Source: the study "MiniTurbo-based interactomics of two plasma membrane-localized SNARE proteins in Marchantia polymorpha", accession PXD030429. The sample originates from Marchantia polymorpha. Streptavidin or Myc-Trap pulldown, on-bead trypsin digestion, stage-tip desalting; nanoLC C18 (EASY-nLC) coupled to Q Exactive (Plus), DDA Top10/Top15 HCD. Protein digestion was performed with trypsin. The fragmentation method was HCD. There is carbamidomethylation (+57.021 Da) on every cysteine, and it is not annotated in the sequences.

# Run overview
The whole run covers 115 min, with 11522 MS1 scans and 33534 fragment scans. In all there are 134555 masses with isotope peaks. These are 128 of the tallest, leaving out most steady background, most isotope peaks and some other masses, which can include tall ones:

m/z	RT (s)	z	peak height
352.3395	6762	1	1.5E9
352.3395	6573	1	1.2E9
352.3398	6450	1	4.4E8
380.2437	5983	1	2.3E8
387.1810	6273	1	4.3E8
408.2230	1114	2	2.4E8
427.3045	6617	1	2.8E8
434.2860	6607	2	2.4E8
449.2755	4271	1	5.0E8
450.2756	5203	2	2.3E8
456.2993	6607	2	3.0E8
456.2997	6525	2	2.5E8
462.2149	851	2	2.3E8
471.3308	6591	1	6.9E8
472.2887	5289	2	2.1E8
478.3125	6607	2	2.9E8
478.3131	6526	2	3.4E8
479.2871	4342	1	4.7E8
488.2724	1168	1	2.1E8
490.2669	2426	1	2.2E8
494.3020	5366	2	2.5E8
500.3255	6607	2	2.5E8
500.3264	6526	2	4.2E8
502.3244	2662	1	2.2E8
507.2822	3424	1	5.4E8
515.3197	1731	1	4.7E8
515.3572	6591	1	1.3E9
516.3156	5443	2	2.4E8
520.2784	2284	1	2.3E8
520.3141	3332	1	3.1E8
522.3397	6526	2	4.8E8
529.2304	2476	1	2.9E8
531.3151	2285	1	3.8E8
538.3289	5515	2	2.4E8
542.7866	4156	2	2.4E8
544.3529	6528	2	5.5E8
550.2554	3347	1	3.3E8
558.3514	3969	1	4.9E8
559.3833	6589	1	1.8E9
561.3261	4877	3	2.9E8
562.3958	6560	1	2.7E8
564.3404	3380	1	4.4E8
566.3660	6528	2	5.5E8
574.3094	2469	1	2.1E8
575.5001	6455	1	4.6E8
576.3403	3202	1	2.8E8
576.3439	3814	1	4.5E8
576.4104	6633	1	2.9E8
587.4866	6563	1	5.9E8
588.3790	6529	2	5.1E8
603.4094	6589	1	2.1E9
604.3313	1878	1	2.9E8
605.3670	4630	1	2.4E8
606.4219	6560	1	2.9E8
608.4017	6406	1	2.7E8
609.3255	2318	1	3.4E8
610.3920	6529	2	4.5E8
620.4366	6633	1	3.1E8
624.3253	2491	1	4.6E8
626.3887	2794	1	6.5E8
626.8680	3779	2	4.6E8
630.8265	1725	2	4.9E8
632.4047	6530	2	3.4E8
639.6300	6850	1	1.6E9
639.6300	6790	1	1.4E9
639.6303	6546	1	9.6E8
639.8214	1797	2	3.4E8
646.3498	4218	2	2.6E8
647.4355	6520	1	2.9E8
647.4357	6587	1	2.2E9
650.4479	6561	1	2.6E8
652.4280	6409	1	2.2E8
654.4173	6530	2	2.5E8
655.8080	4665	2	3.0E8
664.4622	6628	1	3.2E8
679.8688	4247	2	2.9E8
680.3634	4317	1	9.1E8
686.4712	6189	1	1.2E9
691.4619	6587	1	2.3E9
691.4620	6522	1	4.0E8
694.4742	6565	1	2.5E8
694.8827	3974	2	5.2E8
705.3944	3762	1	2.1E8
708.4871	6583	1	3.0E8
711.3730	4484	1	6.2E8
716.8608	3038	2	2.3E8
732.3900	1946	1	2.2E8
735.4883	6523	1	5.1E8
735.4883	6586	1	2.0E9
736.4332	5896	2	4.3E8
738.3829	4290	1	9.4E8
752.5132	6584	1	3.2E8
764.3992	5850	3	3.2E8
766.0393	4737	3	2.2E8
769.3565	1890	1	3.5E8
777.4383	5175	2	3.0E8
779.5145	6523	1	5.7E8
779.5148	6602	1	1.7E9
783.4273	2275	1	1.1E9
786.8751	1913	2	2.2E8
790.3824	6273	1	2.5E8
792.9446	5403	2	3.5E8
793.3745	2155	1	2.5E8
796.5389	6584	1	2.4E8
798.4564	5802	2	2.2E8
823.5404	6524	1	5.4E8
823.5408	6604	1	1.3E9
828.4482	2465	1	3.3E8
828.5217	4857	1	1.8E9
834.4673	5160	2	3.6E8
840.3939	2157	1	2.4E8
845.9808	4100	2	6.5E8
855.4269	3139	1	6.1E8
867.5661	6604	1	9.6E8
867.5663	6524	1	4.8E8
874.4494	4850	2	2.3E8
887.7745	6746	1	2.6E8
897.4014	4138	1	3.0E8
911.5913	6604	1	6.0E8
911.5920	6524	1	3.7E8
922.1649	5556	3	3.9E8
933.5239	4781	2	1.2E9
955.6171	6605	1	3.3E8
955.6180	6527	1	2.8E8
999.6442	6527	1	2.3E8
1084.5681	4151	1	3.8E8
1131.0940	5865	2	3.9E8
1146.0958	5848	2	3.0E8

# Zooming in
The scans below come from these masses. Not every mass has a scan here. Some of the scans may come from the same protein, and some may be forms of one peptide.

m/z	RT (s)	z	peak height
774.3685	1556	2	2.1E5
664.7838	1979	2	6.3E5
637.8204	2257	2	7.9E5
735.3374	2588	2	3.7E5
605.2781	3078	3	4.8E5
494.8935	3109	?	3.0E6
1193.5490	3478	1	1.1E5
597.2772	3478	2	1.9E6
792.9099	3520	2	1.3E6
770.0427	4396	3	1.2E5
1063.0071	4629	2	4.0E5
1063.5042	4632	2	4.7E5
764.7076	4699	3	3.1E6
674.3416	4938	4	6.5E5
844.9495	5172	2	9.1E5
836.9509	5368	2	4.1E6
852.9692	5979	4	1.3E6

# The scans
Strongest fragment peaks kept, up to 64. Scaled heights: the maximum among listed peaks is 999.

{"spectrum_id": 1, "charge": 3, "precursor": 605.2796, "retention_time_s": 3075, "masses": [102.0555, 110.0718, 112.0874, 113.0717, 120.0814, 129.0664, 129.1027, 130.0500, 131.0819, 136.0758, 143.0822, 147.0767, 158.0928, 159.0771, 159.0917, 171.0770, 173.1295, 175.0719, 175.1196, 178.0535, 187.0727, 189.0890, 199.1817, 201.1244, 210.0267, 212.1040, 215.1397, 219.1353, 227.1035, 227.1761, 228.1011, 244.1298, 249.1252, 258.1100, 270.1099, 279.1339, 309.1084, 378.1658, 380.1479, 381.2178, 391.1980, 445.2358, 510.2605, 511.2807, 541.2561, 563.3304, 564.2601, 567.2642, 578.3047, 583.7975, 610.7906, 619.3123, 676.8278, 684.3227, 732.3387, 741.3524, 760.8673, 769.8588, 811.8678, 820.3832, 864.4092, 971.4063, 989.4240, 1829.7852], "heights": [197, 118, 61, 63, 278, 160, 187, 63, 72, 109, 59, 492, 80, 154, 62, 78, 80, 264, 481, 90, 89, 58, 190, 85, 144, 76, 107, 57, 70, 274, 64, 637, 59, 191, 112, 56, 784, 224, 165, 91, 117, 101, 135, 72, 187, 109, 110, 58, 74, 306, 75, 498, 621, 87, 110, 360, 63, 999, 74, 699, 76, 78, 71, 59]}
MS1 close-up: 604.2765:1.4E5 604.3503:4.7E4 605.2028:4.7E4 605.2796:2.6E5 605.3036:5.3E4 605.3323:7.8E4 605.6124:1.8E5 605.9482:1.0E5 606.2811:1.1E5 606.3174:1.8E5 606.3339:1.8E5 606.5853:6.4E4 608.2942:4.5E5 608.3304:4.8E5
Possible identities:
1. SSTGEDAFEETRLTDR | 0.99
From: Uncharacterized protein (AXG93_104s1000, A0A176WR11)
Assigned peaks: 102.0555 is imm(E); 112.0874 is imm(R-NH3); 120.0814 is imm(F); 131.0819 is int. TG-CO; 147.0767 is a2; 158.0928 is y1-NH3; 159.0771 is int. TG; 171.0770 is int. ST-H2O; 175.0719 is b2; 175.1196 is y1; 187.0727 is int. GE; 189.0890 is int. ST; 215.1397 is int. LT; 244.1298 is y4-NH3 2+; 258.1100 is b3-H2O; 381.2178 is y6 2+; 391.1980 is y3; 510.2605 is y8 2+; 583.7975 is y9 2+; 619.3123 is y10 2+; 676.8278 is y11 2+; 732.3387 is y12-H2O 2+; 741.3524 is y12 2+; 769.8588 is y13 2+; 811.8678 is y14-NH3 2+; 820.3832 is y14 2+

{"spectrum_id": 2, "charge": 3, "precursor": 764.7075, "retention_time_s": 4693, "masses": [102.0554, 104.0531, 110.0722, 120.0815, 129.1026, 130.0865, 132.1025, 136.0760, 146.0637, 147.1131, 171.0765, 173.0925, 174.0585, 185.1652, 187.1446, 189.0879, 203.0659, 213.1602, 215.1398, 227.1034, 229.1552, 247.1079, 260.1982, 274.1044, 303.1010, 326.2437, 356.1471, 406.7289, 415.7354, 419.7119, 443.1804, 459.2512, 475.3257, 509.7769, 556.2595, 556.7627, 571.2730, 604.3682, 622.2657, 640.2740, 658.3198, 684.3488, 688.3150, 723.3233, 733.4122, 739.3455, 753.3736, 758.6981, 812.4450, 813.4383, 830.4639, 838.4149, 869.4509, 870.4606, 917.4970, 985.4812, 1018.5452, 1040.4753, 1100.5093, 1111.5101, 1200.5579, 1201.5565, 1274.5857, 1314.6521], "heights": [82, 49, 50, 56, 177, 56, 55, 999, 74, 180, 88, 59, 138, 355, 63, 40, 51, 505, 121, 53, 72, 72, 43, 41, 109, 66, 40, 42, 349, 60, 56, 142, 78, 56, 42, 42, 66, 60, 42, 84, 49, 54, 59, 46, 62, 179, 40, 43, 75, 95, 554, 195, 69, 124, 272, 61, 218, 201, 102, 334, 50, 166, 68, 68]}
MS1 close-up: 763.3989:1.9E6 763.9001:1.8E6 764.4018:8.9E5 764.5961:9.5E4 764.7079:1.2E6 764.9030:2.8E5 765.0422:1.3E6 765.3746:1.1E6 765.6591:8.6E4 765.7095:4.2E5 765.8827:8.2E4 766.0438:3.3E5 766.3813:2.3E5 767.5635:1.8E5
Possible identities:
1. [+42.0106]-MELSHVVSDAYTSPEESKLK | 0.99
From: Tubby C-terminal domain-containing protein (AXG93_107s1010, A0A176WI07)
Assigned peaks: 102.0554 is imm(E); 104.0531 is imm(M); 110.0722 is imm(H); 129.1026 is y1-H2O; 130.0865 is y1-NH3; 136.0760 is imm(Y); 146.0637 is a1; 147.1131 is y1; 171.0765 is int. TS-H2O; 174.0585 is b1; 189.0879 is int. TS; 203.0659 is int. SD; 227.1034 is int. PE; 260.1982 is y2; 274.1044 is int. SDA; 303.1010 is b2; 356.1471 is int. PEE; 406.7289 is y7-H2O 2+; 415.7354 is y7 2+; 419.7119 is b7 2+; 443.1804 is int. SPEE; 459.2512 is y8 2+; 475.3257 is y4; 509.7769 is y9 2+; 556.2595 is b10 2+; 556.7627 is b10 2+ iso1; 571.2730 is int. PEESK; 604.3682 is y5; 622.2657 is b5-H2O; 640.2740 is b5; 688.3150 is b12 2+; 733.4122 is y6; 739.3455 is b6; 758.6981 is p-H2O 3+; 813.4383 is y7-NH3; 830.4639 is y7; 838.4149 is b7; 917.4970 is y8; 1018.5452 is y9; 1040.4753 is b9; 1111.5101 is b10; 1274.5857 is b11

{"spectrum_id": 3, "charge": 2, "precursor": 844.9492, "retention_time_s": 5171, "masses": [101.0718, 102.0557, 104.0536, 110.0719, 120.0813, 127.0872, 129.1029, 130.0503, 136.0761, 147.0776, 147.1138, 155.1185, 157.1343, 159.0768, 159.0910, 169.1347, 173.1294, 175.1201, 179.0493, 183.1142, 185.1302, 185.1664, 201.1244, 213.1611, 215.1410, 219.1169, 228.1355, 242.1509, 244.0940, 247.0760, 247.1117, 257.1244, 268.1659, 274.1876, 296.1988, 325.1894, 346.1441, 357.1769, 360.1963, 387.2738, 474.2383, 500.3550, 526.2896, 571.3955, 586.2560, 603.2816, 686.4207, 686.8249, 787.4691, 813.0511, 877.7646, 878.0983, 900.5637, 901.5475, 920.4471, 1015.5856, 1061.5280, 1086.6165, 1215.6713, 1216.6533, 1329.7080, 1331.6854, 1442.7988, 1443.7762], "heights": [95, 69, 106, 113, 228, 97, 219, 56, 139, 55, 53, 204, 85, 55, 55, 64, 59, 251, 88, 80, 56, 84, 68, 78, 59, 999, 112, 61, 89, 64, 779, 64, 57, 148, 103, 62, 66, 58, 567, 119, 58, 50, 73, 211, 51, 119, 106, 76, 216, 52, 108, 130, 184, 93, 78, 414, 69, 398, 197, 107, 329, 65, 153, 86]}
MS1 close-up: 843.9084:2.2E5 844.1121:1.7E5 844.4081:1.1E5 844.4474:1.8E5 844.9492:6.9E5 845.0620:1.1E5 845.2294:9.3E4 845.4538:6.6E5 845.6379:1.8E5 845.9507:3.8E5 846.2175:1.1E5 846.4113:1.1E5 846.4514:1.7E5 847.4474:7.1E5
Possible identities:
1. M[+15.9949]VLNEADLTDALLVR | 0.99
From: Thylakoid lumenal protein TL20.3, chloroplastic (MARPO_0083s0077, A0A2R6WJW6)
Assigned peaks: 102.0557 is imm(E); 104.0536 is imm(M); 157.1343 is int. AL-CO; 175.1201 is y1; 183.1142 is b2-CH4SO; 185.1302 is int. AL; 185.1664 is int. VL-CO; 213.1611 is int. VL; 215.1410 is int. LT; 219.1169 is a2; 228.1355 is int. LN; 244.0940 is int. NE; 247.1117 is b2; 274.1876 is y2; 296.1988 is b3-CH4SO; 357.1769 is int. LNE; 360.1963 is b3; 387.2738 is y3; 474.2383 is b4; 500.3550 is y4; 571.3955 is y5; 586.2560 is b5-NH3; 603.2816 is b5; 686.4207 is y6; 787.4691 is y7; 900.5637 is y8; 1015.5856 is y9; 1086.6165 is y10; 1215.6713 is y11; 1329.7080 is y12; 1442.7988 is y13

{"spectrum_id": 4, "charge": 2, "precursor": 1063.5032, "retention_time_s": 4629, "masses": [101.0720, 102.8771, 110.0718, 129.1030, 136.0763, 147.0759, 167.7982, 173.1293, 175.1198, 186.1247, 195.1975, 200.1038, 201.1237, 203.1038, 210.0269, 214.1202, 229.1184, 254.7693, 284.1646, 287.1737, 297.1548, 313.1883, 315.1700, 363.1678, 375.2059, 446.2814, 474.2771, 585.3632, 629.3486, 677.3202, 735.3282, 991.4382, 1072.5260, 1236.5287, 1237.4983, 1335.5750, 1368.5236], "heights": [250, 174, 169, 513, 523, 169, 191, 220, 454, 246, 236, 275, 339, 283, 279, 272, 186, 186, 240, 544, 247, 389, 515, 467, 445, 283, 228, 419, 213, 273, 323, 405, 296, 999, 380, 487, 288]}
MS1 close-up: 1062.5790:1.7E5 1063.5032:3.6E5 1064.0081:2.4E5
Possible identities:
1. SGGIYAQLVNMQQNTDTER at M+1 | 0.90
From: Uncharacterized protein (AXG93_3661s1240, A0A176VJH5)
Assigned peaks: 101.0720 is imm(Q); 136.0763 is imm(Y); 175.1198 is y1; 287.1737 is a4; 297.1548 is b4-H2O; 313.1883 is int. AQL; 315.1700 is b4; 363.1678 is int. YAQ; 677.3202 is b7; 735.3282 is y6; 991.4382 is y8; 1236.5287 is y10; 1335.5750 is y11

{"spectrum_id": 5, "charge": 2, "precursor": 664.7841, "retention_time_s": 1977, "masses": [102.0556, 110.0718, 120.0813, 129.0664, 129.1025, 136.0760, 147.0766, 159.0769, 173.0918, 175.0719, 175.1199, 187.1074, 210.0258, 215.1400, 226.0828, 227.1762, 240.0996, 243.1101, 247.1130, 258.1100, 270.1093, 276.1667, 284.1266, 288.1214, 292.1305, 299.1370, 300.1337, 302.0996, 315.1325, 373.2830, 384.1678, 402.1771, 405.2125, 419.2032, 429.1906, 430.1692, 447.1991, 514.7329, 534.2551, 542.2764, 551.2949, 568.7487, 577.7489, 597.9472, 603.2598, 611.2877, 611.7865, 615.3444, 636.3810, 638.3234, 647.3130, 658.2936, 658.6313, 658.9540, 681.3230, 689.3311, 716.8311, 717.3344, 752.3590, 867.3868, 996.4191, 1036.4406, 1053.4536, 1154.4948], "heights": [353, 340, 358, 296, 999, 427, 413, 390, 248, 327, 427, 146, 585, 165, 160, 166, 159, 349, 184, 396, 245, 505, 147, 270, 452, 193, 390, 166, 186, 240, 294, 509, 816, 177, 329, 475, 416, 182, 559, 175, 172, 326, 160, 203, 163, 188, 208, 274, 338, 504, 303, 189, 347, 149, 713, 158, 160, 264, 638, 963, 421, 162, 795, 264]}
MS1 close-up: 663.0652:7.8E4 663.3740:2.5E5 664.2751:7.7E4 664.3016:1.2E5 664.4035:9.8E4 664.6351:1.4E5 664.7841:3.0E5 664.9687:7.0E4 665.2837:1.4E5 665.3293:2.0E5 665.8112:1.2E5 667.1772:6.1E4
Relative to scan 1, this peptide measures about 485.26 Da lighter. The peaks in common include that scan's b2 and y1. Shifted by that mass, divided by the ion's charge: that scan's y14 2+ to 577.7489 (y10 2+ here).
Possible identities:
1. SSTGEDAFEETR | 0.99
From: Uncharacterized protein (AXG93_104s1000, A0A176WR11)
Assigned peaks: 102.0556 is imm(E); 120.0813 is imm(F); 147.0766 is a2; 175.0719 is b2; 175.1199 is y1; 258.1100 is b3-H2O; 270.1093 is int. TGE-H2O; 276.1667 is y2; 288.1214 is int. TGE; 302.0996 is int. GED; 315.1325 is b4-H2O; 405.2125 is y3; 534.2551 is y4; 568.7487 is y10-H2O 2+; 577.7489 is y10 2+; 681.3230 is y5; 752.3590 is y6; 867.3868 is y7; 996.4191 is y8; 1036.4406 is y9-NH3; 1053.4536 is y9; 1154.4948 is y10

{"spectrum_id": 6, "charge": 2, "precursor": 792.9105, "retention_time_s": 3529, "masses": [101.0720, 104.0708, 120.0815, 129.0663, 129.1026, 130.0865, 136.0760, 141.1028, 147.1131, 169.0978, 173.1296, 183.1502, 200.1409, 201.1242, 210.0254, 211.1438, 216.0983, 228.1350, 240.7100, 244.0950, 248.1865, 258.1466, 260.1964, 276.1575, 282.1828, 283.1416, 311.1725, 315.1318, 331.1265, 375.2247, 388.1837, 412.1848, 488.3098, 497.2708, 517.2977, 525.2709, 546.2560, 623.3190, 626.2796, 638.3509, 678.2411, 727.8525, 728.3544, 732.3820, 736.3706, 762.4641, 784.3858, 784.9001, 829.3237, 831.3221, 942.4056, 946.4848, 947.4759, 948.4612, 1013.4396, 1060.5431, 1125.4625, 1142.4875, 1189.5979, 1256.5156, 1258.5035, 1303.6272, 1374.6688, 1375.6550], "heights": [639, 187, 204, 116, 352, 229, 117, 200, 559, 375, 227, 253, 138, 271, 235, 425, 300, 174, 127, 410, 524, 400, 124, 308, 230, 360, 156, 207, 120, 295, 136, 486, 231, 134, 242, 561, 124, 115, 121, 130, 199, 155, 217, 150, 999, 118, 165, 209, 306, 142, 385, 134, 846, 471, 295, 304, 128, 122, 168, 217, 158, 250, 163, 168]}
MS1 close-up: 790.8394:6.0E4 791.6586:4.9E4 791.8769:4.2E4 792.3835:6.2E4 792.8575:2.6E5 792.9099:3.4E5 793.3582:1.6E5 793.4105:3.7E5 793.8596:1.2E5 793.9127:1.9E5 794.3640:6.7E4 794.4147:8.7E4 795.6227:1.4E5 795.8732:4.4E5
Possible identities:
1. IPANEISQEDLVEK | 0.99
From: Uncharacterized protein (AXG93_1712s1140, A0A176W166)
Assigned peaks: 101.0720 is imm(Q); 129.1026 is y1-H2O; 130.0865 is y1-NH3; 141.1028 is int. PA-CO; 147.1131 is y1; 169.0978 is int. PA; 173.1296 is int. IS-CO; 183.1502 is a2; 201.1242 is int. IS; 211.1438 is b2; 216.0983 is int. SQ; 244.0950 is int. NE; 258.1466 is y2-H2O; 276.1575 is y2; 282.1828 is b3; 283.1416 is int. PAN; 315.1318 is int. ANE; 375.2247 is y3; 412.1848 is int. PANE; 488.3098 is y4; 497.2708 is a5; 525.2709 is b5; 638.3509 is b6; 727.8525 is y13-NH3 2+; 728.3544 is y13-NH3 2+ iso1; 732.3820 is y6; 736.3706 is y13 2+; 784.3858 is p-NH3 2+; 947.4759 is y8; 1060.5431 is y9; 1189.5979 is y10; 1303.6272 is y11; 1374.6688 is y12

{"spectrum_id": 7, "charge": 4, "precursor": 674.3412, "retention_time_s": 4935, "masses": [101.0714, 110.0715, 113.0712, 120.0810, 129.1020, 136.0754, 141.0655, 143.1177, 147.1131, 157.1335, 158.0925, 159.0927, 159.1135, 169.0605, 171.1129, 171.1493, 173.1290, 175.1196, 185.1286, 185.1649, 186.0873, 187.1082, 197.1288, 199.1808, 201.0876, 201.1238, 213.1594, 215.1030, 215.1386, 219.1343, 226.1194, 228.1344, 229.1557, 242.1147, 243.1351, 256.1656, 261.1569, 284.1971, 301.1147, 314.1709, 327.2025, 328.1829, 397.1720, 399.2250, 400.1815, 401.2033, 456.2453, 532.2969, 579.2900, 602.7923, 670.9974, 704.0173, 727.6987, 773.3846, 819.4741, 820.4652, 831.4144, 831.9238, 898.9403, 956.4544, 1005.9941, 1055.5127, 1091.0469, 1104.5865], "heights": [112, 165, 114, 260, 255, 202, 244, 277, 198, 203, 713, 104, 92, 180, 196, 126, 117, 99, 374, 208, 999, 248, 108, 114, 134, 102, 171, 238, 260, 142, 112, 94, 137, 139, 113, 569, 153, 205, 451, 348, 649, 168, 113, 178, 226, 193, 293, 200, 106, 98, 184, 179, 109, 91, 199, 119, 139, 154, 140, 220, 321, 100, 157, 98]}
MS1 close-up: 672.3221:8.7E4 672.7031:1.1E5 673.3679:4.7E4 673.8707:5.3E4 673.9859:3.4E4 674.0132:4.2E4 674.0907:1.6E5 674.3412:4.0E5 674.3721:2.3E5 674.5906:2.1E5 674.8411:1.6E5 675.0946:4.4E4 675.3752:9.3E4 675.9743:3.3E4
Possible identities:
1. NADVIAVVDGGHIVELGNHDYLMNK at M+1 | 0.99
From: Uncharacterized protein (AXG93_3661s1240, A0A176VJH5)
Assigned peaks: 110.0715 is imm(H); 129.1020 is y1-H2O; 136.0754 is imm(Y); 147.1131 is y1; 158.0925 is a2; 169.0605 is b2-NH3; 186.0873 is b2; 261.1569 is y2; 284.1971 is int. VIA; 301.1147 is b3; 314.1709 is int. VVD; 399.2250 is int. ADVI; 400.1815 is b4; 602.7923 is y10 2+; 670.9974 is y18 3+; 704.0173 is y19 3+; 727.6987 is y20 3+; 773.3846 is y13 2+; 898.9403 is y16 2+; 956.4544 is y17 2+; 1005.9941 is y18 2+; 1055.5127 is y19 2+; 1091.0469 is y20 2+

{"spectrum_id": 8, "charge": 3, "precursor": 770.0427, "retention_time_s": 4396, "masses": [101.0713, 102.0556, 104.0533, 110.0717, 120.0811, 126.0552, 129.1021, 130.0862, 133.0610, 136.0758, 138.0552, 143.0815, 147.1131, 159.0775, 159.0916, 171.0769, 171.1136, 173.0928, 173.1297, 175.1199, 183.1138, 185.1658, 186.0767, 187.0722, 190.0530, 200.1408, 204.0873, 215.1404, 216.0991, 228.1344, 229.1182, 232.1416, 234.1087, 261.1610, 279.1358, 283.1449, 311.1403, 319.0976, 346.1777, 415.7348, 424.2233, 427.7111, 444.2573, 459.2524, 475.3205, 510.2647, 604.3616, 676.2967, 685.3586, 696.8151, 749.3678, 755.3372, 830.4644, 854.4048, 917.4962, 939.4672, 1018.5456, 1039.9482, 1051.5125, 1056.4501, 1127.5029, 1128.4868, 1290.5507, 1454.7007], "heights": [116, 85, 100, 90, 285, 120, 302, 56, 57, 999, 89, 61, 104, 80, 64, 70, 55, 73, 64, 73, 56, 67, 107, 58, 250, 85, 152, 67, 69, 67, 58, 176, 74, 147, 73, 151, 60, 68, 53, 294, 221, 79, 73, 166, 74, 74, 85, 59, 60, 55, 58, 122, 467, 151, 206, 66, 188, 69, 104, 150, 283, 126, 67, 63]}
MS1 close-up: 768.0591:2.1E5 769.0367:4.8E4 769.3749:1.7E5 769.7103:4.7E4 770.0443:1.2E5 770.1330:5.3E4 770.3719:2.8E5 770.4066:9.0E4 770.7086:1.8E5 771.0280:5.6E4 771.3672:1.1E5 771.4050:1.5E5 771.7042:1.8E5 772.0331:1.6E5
Compared with scan 2, the neutral mass is about 16.01 Da heavier. Recurring here: that scan's y1, y4, y5, y7, y7 2+, y8, y8 2+ and y9. Shifted by that mass, divided by the ion's charge: scan 2's b2 to 319.0976, b6 to 755.3372, b7 to 854.4048, b7 2+ to 427.7111, b10 to 1127.5029.
Possible identities:
1. [+42.0106]-M[+15.9949]ELSHVVSDAYTSPEESKLK | 0.99
From: Tubby C-terminal domain-containing protein (AXG93_107s1010, A0A176WI07)
Assigned peaks: 102.0556 is imm(E); 104.0533 is imm(M); 110.0717 is imm(H); 129.1021 is y1-H2O; 130.0862 is y1-NH3; 136.0758 is imm(Y); 147.1131 is y1; 159.0775 is int. DA-CO; 187.0722 is int. DA; 190.0530 is b1; 319.0976 is b2; 415.7348 is y7 2+; 427.7111 is b7 2+; 459.2524 is y8 2+; 475.3205 is y4; 604.3616 is y5; 755.3372 is b6; 830.4644 is y7; 854.4048 is b7; 917.4962 is y8; 1018.5456 is y9; 1051.5125 is y19-NH3 2+; 1056.4501 is b9; 1127.5029 is b10; 1290.5507 is b11; 1454.7007 is y13

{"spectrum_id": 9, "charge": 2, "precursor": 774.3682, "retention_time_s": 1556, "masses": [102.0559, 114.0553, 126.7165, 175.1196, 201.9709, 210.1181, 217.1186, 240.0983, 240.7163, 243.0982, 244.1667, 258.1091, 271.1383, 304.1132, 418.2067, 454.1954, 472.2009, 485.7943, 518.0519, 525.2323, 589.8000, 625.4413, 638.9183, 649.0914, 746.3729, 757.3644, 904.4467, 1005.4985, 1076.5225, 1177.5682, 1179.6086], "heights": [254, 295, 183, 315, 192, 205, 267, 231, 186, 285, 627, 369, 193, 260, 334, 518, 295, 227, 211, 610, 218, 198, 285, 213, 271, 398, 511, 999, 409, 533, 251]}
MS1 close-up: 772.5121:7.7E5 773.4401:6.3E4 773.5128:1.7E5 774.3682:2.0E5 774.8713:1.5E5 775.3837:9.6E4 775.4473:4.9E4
Possible identities:
1. [+42.0106]-AEQTATGTAEKGGER | 0.99
From: CASP-like protein (Mp_3g19380, A0AAF6B2J2)
Assigned peaks: 102.0559 is imm(E); 114.0553 is b1; 175.1196 is y1; 240.0983 is int. EQ-H2O; 243.0982 is b2; 258.1091 is int. EQ; 418.2067 is y4; 454.1954 is b4-H2O; 472.2009 is b4; 525.2323 is b5-H2O; 746.3729 is y7; 904.4467 is y9; 1005.4985 is y10; 1076.5225 is y11; 1177.5682 is y12

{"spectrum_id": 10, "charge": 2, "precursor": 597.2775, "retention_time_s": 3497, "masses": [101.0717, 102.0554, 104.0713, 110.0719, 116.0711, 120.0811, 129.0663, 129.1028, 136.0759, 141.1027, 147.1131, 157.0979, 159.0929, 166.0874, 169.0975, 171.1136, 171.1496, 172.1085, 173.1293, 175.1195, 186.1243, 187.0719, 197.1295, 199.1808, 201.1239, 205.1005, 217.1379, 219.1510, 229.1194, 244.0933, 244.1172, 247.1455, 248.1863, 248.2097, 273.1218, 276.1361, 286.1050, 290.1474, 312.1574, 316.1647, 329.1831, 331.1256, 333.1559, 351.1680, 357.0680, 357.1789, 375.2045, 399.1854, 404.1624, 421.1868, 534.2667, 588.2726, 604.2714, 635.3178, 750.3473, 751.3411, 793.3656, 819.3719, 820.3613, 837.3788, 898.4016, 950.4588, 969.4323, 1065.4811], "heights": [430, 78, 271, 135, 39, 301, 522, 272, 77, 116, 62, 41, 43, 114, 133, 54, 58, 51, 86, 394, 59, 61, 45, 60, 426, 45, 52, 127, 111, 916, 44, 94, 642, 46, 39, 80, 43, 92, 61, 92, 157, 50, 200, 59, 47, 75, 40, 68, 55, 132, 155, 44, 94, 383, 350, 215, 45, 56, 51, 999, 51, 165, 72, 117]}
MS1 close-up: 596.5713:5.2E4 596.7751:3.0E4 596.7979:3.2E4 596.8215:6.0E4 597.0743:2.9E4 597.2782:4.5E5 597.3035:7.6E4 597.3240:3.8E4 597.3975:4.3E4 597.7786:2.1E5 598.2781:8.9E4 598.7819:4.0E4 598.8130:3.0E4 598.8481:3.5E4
Possible identities:
1. GADLSDTLMDR | 0.99
From: Thylakoid lumenal protein TL20.3, chloroplastic (MARPO_0083s0077, A0A2R6WJW6)
Assigned peaks: 101.0717 is a2; 129.0663 is b2; 173.1293 is int. LS-CO; 175.1195 is y1; 187.0719 is int. AD; 201.1239 is int. LS; 229.1194 is int. DL; 244.0933 is b3; 273.1218 is y2-NH3; 290.1474 is y2; 329.1831 is a4; 357.1789 is b4; 404.1624 is y3-NH3; 421.1868 is y3; 534.2667 is y4; 588.2726 is p-H2O 2+; 635.3178 is y5; 750.3473 is y6; 819.3719 is y7-H2O; 820.3613 is y7-NH3; 837.3788 is y7; 950.4588 is y8; 1065.4811 is y9

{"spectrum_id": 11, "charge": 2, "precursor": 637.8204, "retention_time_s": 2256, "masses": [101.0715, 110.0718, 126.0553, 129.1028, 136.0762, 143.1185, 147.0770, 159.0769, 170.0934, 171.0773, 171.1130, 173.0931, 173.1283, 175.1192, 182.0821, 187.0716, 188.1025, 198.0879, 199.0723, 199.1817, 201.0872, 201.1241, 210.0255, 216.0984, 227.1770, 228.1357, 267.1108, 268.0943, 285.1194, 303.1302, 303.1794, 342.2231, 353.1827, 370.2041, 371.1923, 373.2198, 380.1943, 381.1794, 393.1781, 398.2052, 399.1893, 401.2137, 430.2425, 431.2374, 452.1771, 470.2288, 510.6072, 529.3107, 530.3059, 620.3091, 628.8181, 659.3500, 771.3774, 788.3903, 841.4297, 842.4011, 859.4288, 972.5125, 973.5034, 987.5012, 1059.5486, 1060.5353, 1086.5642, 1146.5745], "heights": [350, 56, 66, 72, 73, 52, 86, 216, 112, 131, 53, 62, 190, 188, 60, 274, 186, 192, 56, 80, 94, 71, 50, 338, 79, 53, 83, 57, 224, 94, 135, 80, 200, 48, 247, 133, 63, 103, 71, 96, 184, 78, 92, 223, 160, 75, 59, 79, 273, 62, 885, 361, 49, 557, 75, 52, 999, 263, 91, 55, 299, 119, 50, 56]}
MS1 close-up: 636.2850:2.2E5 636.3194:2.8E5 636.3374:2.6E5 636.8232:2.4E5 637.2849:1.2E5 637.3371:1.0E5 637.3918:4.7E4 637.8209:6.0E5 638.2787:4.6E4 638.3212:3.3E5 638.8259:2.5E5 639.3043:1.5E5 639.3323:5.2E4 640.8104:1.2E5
Possible identities:
1. QSSIAEEVQQR | 0.99
From: Uncharacterized protein (AXG93_104s1000, A0A176WR11)
Assigned peaks: 101.0715 is a1; 173.0931 is int. AE-CO; 173.1283 is int. SI-CO; 175.1192 is y1; 188.1025 is a2; 198.0879 is b2-H2O; 199.0723 is b2-NH3; 201.0872 is int. AE; 201.1241 is int. SI; 216.0984 is b2; 228.1357 is int. VQ; 285.1194 is b3-H2O; 303.1302 is b3; 303.1794 is y2; 398.2052 is b4-H2O; 399.1893 is b4-NH3; 431.2374 is y3; 470.2288 is b5-NH3; 530.3059 is y4; 628.8181 is p-H2O 2+; 659.3500 is y5; 788.3903 is y6; 842.4011 is y7-NH3; 859.4288 is y7; 972.5125 is y8; 1059.5486 is y9; 1146.5745 is y10

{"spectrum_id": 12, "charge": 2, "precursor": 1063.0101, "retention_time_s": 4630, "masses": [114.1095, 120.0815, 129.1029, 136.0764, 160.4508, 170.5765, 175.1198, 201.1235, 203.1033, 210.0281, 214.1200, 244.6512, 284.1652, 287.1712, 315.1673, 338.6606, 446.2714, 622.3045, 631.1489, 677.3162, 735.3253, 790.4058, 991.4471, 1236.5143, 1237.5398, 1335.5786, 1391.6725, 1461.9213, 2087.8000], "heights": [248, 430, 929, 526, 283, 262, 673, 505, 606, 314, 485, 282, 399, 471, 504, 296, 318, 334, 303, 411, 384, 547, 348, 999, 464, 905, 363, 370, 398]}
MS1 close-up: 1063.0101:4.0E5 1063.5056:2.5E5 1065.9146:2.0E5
Possible identities:
1. SGGIYAQLVNMQQNTDTER | 0.90
From: Uncharacterized protein (AXG93_3661s1240, A0A176VJH5)
Assigned peaks: 136.0764 is imm(Y); 175.1198 is y1; 287.1712 is a4; 315.1673 is b4; 677.3162 is b7; 735.3253 is y6; 790.4058 is b8; 991.4471 is y8; 1236.5143 is y10; 1335.5786 is y11

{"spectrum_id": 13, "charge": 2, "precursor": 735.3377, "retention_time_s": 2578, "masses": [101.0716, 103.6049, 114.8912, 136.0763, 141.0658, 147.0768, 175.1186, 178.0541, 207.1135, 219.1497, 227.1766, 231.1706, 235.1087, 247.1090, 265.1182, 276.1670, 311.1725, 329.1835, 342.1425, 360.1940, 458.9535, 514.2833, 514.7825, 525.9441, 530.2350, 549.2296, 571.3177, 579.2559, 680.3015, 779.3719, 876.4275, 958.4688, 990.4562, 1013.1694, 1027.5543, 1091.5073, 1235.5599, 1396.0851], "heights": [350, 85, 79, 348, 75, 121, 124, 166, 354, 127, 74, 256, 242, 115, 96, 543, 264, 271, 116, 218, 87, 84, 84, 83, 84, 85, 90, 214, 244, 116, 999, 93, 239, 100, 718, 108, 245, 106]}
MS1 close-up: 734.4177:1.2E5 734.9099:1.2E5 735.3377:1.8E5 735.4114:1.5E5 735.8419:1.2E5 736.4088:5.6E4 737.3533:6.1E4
Possible identities:
1. YASGTNPVTGMDTR | 0.99
From: Thylakoid lumenal protein TL20.3, chloroplastic (MARPO_0083s0077, A0A2R6WJW6)
Assigned peaks: 136.0763 is imm(Y); 175.1186 is y1; 207.1135 is a2; 235.1087 is b2; 276.1670 is y2; 311.1725 is int. NPV; 579.2559 is y5; 680.3015 is y6; 779.3719 is y7; 876.4275 is y8; 990.4562 is y9; 1091.5073 is y10; 1235.5599 is y12

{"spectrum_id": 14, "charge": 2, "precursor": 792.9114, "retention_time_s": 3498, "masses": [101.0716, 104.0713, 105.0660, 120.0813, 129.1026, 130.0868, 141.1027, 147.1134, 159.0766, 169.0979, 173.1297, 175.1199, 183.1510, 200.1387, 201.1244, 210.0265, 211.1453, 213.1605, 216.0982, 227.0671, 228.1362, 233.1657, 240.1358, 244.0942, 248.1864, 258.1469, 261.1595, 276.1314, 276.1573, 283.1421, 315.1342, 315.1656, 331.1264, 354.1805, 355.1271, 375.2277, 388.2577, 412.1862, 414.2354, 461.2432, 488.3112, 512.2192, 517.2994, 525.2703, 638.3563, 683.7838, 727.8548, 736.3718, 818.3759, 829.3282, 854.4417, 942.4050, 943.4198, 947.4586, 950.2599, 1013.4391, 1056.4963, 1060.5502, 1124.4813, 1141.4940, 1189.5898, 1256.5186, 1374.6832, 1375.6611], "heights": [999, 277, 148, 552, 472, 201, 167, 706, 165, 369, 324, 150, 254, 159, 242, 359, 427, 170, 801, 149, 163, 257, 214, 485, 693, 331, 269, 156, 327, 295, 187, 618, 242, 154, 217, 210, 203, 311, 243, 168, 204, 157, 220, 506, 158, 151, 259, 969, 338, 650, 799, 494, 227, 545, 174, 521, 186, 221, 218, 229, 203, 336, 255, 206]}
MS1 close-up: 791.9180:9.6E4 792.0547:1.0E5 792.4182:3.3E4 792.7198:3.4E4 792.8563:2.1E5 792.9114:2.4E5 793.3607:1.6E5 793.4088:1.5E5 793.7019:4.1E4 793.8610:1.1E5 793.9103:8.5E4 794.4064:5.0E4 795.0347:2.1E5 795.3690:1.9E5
The same precursor as scan 6. Shared peaks include that scan's b6, y1, y2, y3, y4, y9, y12 and y13 2+.
Possible identities:
1. IPANEISQEDLVEK | 0.99
From: Uncharacterized protein (AXG93_1712s1140, A0A176W166)
Assigned peaks: 101.0716 is imm(Q); 129.1026 is y1-H2O; 130.0868 is y1-NH3; 147.1134 is y1; 183.1510 is a2; 211.1453 is b2; 258.1469 is y2-H2O; 276.1573 is y2; 283.1421 is int. PAN; 315.1342 is int. ANE; 375.2277 is y3; 412.1862 is int. PANE; 488.3112 is y4; 525.2703 is b5; 638.3563 is b6; 727.8548 is y13-NH3 2+; 736.3718 is y13 2+; 1060.5502 is y9; 1374.6832 is y12

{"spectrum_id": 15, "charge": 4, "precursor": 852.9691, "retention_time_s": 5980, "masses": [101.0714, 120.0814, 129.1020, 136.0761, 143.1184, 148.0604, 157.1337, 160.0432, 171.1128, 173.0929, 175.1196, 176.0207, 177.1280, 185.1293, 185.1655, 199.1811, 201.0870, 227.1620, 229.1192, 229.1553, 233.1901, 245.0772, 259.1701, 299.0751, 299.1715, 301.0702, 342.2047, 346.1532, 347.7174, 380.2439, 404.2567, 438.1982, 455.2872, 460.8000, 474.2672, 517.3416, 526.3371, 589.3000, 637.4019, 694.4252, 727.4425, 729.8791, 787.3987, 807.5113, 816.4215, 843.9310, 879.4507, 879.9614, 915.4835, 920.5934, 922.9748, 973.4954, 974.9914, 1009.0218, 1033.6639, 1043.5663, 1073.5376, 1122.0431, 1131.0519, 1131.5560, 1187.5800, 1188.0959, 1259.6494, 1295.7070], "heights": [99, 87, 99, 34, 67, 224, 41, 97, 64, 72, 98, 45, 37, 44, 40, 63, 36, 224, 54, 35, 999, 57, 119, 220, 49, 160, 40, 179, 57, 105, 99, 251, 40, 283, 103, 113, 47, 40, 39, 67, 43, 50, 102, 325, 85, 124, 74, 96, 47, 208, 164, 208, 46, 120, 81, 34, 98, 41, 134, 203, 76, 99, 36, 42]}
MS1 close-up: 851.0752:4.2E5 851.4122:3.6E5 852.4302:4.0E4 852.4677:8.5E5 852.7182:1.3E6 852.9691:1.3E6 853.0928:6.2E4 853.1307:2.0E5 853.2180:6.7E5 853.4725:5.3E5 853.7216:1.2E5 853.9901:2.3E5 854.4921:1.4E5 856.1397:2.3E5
Possible identities:
1. AVLKNPAILLLDEATSALDAQSEKVVQDALDR at M+2 | 0.99
From: Uncharacterized protein (AXG93_3661s1240, A0A176VJH5)
Assigned peaks: 101.0714 is imm(Q); 143.1184 is a2; 157.1337 is int. AI-CO; 171.1128 is b2; 173.0929 is int. AT; 175.1196 is y1; 185.1293 is int. AI; 201.0870 is int. EA; 229.1192 is int. LD; 245.0772 is int. DE; 342.2047 is int. LLD; 347.7174 is b7 2+; 404.2567 is b8 2+; 455.2872 is int. LLLD; 460.8000 is b9 2+; 474.2672 is y4; 517.3416 is b10 2+; 526.3371 is b5; 589.3000 is y5; 694.4252 is b7; 729.8791 is y13 2+; 787.3987 is y14 2+; 807.5113 is b8; 816.4215 is y7; 843.9310 is y15 2+; 879.4507 is y16 2+; 915.4835 is y8; 920.5934 is b9; 922.9748 is y17 2+; 973.4954 is y18 2+; 1009.0218 is y19 2+; 1033.6639 is b10; 1043.5663 is y9; 1073.5376 is y20 2+; 1122.0431 is y21-H2O 2+; 1131.0519 is y21 2+; 1131.5560 is y21 2+ iso1; 1187.5800 is y22 2+; 1259.6494 is y11

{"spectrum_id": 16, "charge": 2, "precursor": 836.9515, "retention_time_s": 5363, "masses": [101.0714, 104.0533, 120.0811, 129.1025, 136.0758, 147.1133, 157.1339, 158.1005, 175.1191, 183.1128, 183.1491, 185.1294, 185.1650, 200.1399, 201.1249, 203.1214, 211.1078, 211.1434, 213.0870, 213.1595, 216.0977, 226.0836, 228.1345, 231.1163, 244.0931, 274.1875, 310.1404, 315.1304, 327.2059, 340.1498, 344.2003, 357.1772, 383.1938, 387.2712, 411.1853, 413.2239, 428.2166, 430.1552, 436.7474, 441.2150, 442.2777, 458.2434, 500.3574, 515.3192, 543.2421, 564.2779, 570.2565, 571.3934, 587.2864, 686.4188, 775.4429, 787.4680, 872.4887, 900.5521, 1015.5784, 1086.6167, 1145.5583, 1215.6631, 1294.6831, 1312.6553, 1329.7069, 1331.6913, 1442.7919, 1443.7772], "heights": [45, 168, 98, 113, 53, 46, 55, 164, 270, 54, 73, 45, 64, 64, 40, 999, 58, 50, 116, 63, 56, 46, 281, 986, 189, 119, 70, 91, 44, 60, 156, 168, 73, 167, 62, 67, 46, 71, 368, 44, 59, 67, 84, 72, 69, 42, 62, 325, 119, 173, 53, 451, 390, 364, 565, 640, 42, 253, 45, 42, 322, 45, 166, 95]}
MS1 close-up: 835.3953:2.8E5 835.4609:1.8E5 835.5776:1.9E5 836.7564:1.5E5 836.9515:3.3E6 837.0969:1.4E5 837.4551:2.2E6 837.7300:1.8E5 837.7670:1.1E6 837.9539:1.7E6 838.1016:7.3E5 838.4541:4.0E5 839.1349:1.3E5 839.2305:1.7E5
Compared with scan 3, the neutral mass is about 16.00 Da lighter. The peaks in common include that scan's y6, y7, y8, y9, y10, y11, y12 and y13. Shifted by that mass: scan 3's b2 to 231.1163, b3 to 344.2003, b4 to 458.2434, b5 to 587.2864.
Possible identities:
1. MVLNEADLTDALLVR | 0.99
From: Thylakoid lumenal protein TL20.3, chloroplastic (MARPO_0083s0077, A0A2R6WJW6)
Assigned peaks: 104.0533 is imm(M); 157.1339 is int. AL-CO; 175.1191 is y1; 185.1294 is int. AL; 185.1650 is int. VL-CO; 200.1399 is int. LN-CO; 203.1214 is a2; 213.1595 is int. VL; 216.0977 is int. NE-CO; 226.0836 is int. NE-H2O; 228.1345 is int. LN; 231.1163 is b2; 244.0931 is int. NE; 274.1875 is y2; 315.1304 is int. NEA; 327.2059 is int. VLN; 344.2003 is b3; 357.1772 is int. LNE; 387.2712 is y3; 428.2166 is int. LNEA; 430.1552 is int. NEAD; 441.2150 is b4-NH3; 458.2434 is b4; 500.3574 is y4; 570.2565 is b5-NH3; 571.3934 is y5; 587.2864 is b5; 686.4188 is y6; 787.4680 is y7; 900.5521 is y8; 1015.5784 is y9; 1086.6167 is y10; 1215.6631 is y11; 1329.7069 is y12; 1442.7919 is y13

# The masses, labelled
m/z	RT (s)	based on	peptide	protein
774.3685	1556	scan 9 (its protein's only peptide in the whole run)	[+42.0106]-AEQTATGTAEKGGER	CASP-like protein (A0AAF6B2J2) (rests on one peptide)
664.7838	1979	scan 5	SSTGEDAFEETR	Uncharacterized protein (A0A176WR11)
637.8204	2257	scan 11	QSSIAEEVQQR	Uncharacterized protein (A0A176WR11)
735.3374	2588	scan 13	YASGTNPVTGMDTR	Thylakoid lumenal protein TL20.3, chloroplastic (A0A2R6WJW6)
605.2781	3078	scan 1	SSTGEDAFEETRLTDR	Uncharacterized protein (A0A176WR11)
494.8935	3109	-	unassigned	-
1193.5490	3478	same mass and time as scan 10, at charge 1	GADLSDTLMDR	Thylakoid lumenal protein TL20.3, chloroplastic (A0A2R6WJW6)
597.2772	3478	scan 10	GADLSDTLMDR	Thylakoid lumenal protein TL20.3, chloroplastic (A0A2R6WJW6)
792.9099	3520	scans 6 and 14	IPANEISQEDLVEK	Uncharacterized protein (A0A176W166)
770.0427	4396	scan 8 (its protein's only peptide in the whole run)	[+42.0106]-M[+15.9949]ELSHVVSDAYTSPEESKLK	Tubby C-terminal domain-containing protein (A0A176WI07) (rests on one peptide)
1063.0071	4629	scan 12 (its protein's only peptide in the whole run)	SGGIYAQLVNMQQNTDTER	Uncharacterized protein (A0A176VJH5) (rests on one peptide)
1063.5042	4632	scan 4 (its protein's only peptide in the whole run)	SGGIYAQLVNMQQNTDTER at M+1	Uncharacterized protein (A0A176VJH5) (rests on one peptide)
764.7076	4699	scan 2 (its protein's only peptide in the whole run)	[+42.0106]-MELSHVVSDAYTSPEESKLK	Tubby C-terminal domain-containing protein (A0A176WI07) (rests on one peptide)
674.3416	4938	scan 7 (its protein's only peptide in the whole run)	NADVIAVVDGGHIVELGNHDYLMNK at M+1	Uncharacterized protein (A0A176VJH5) (rests on one peptide)
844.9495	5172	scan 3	M[+15.9949]VLNEADLTDALLVR	Thylakoid lumenal protein TL20.3, chloroplastic (A0A2R6WJW6)
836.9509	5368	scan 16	MVLNEADLTDALLVR	Thylakoid lumenal protein TL20.3, chloroplastic (A0A2R6WJW6)
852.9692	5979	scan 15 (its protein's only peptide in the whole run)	AVLKNPAILLLDEATSALDAQSEKVVQDALDR at M+2	Uncharacterized protein (A0A176VJH5) (rests on one peptide)

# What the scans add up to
- Scans 1, 5 and 11: 3 peptides of Uncharacterized protein (AXG93_104s1000, A0A176WR11). These scans cover residues 292-302 and 319-334 of its 362 residues.
- Scans 3, 10, 13 and 16: 3 peptides of Thylakoid lumenal protein TL20.3, chloroplastic (MARPO_0083s0077, A0A2R6WJW6). These scans cover residues 164-189 and 223-236 of its 284 residues.
- Scans 4, 7, 12 and 15: 3 peptides of Uncharacterized protein (AXG93_3661s1240, A0A176VJH5). These scans cover residues 1241-1272 and 1291-1334 of its 1334 residues.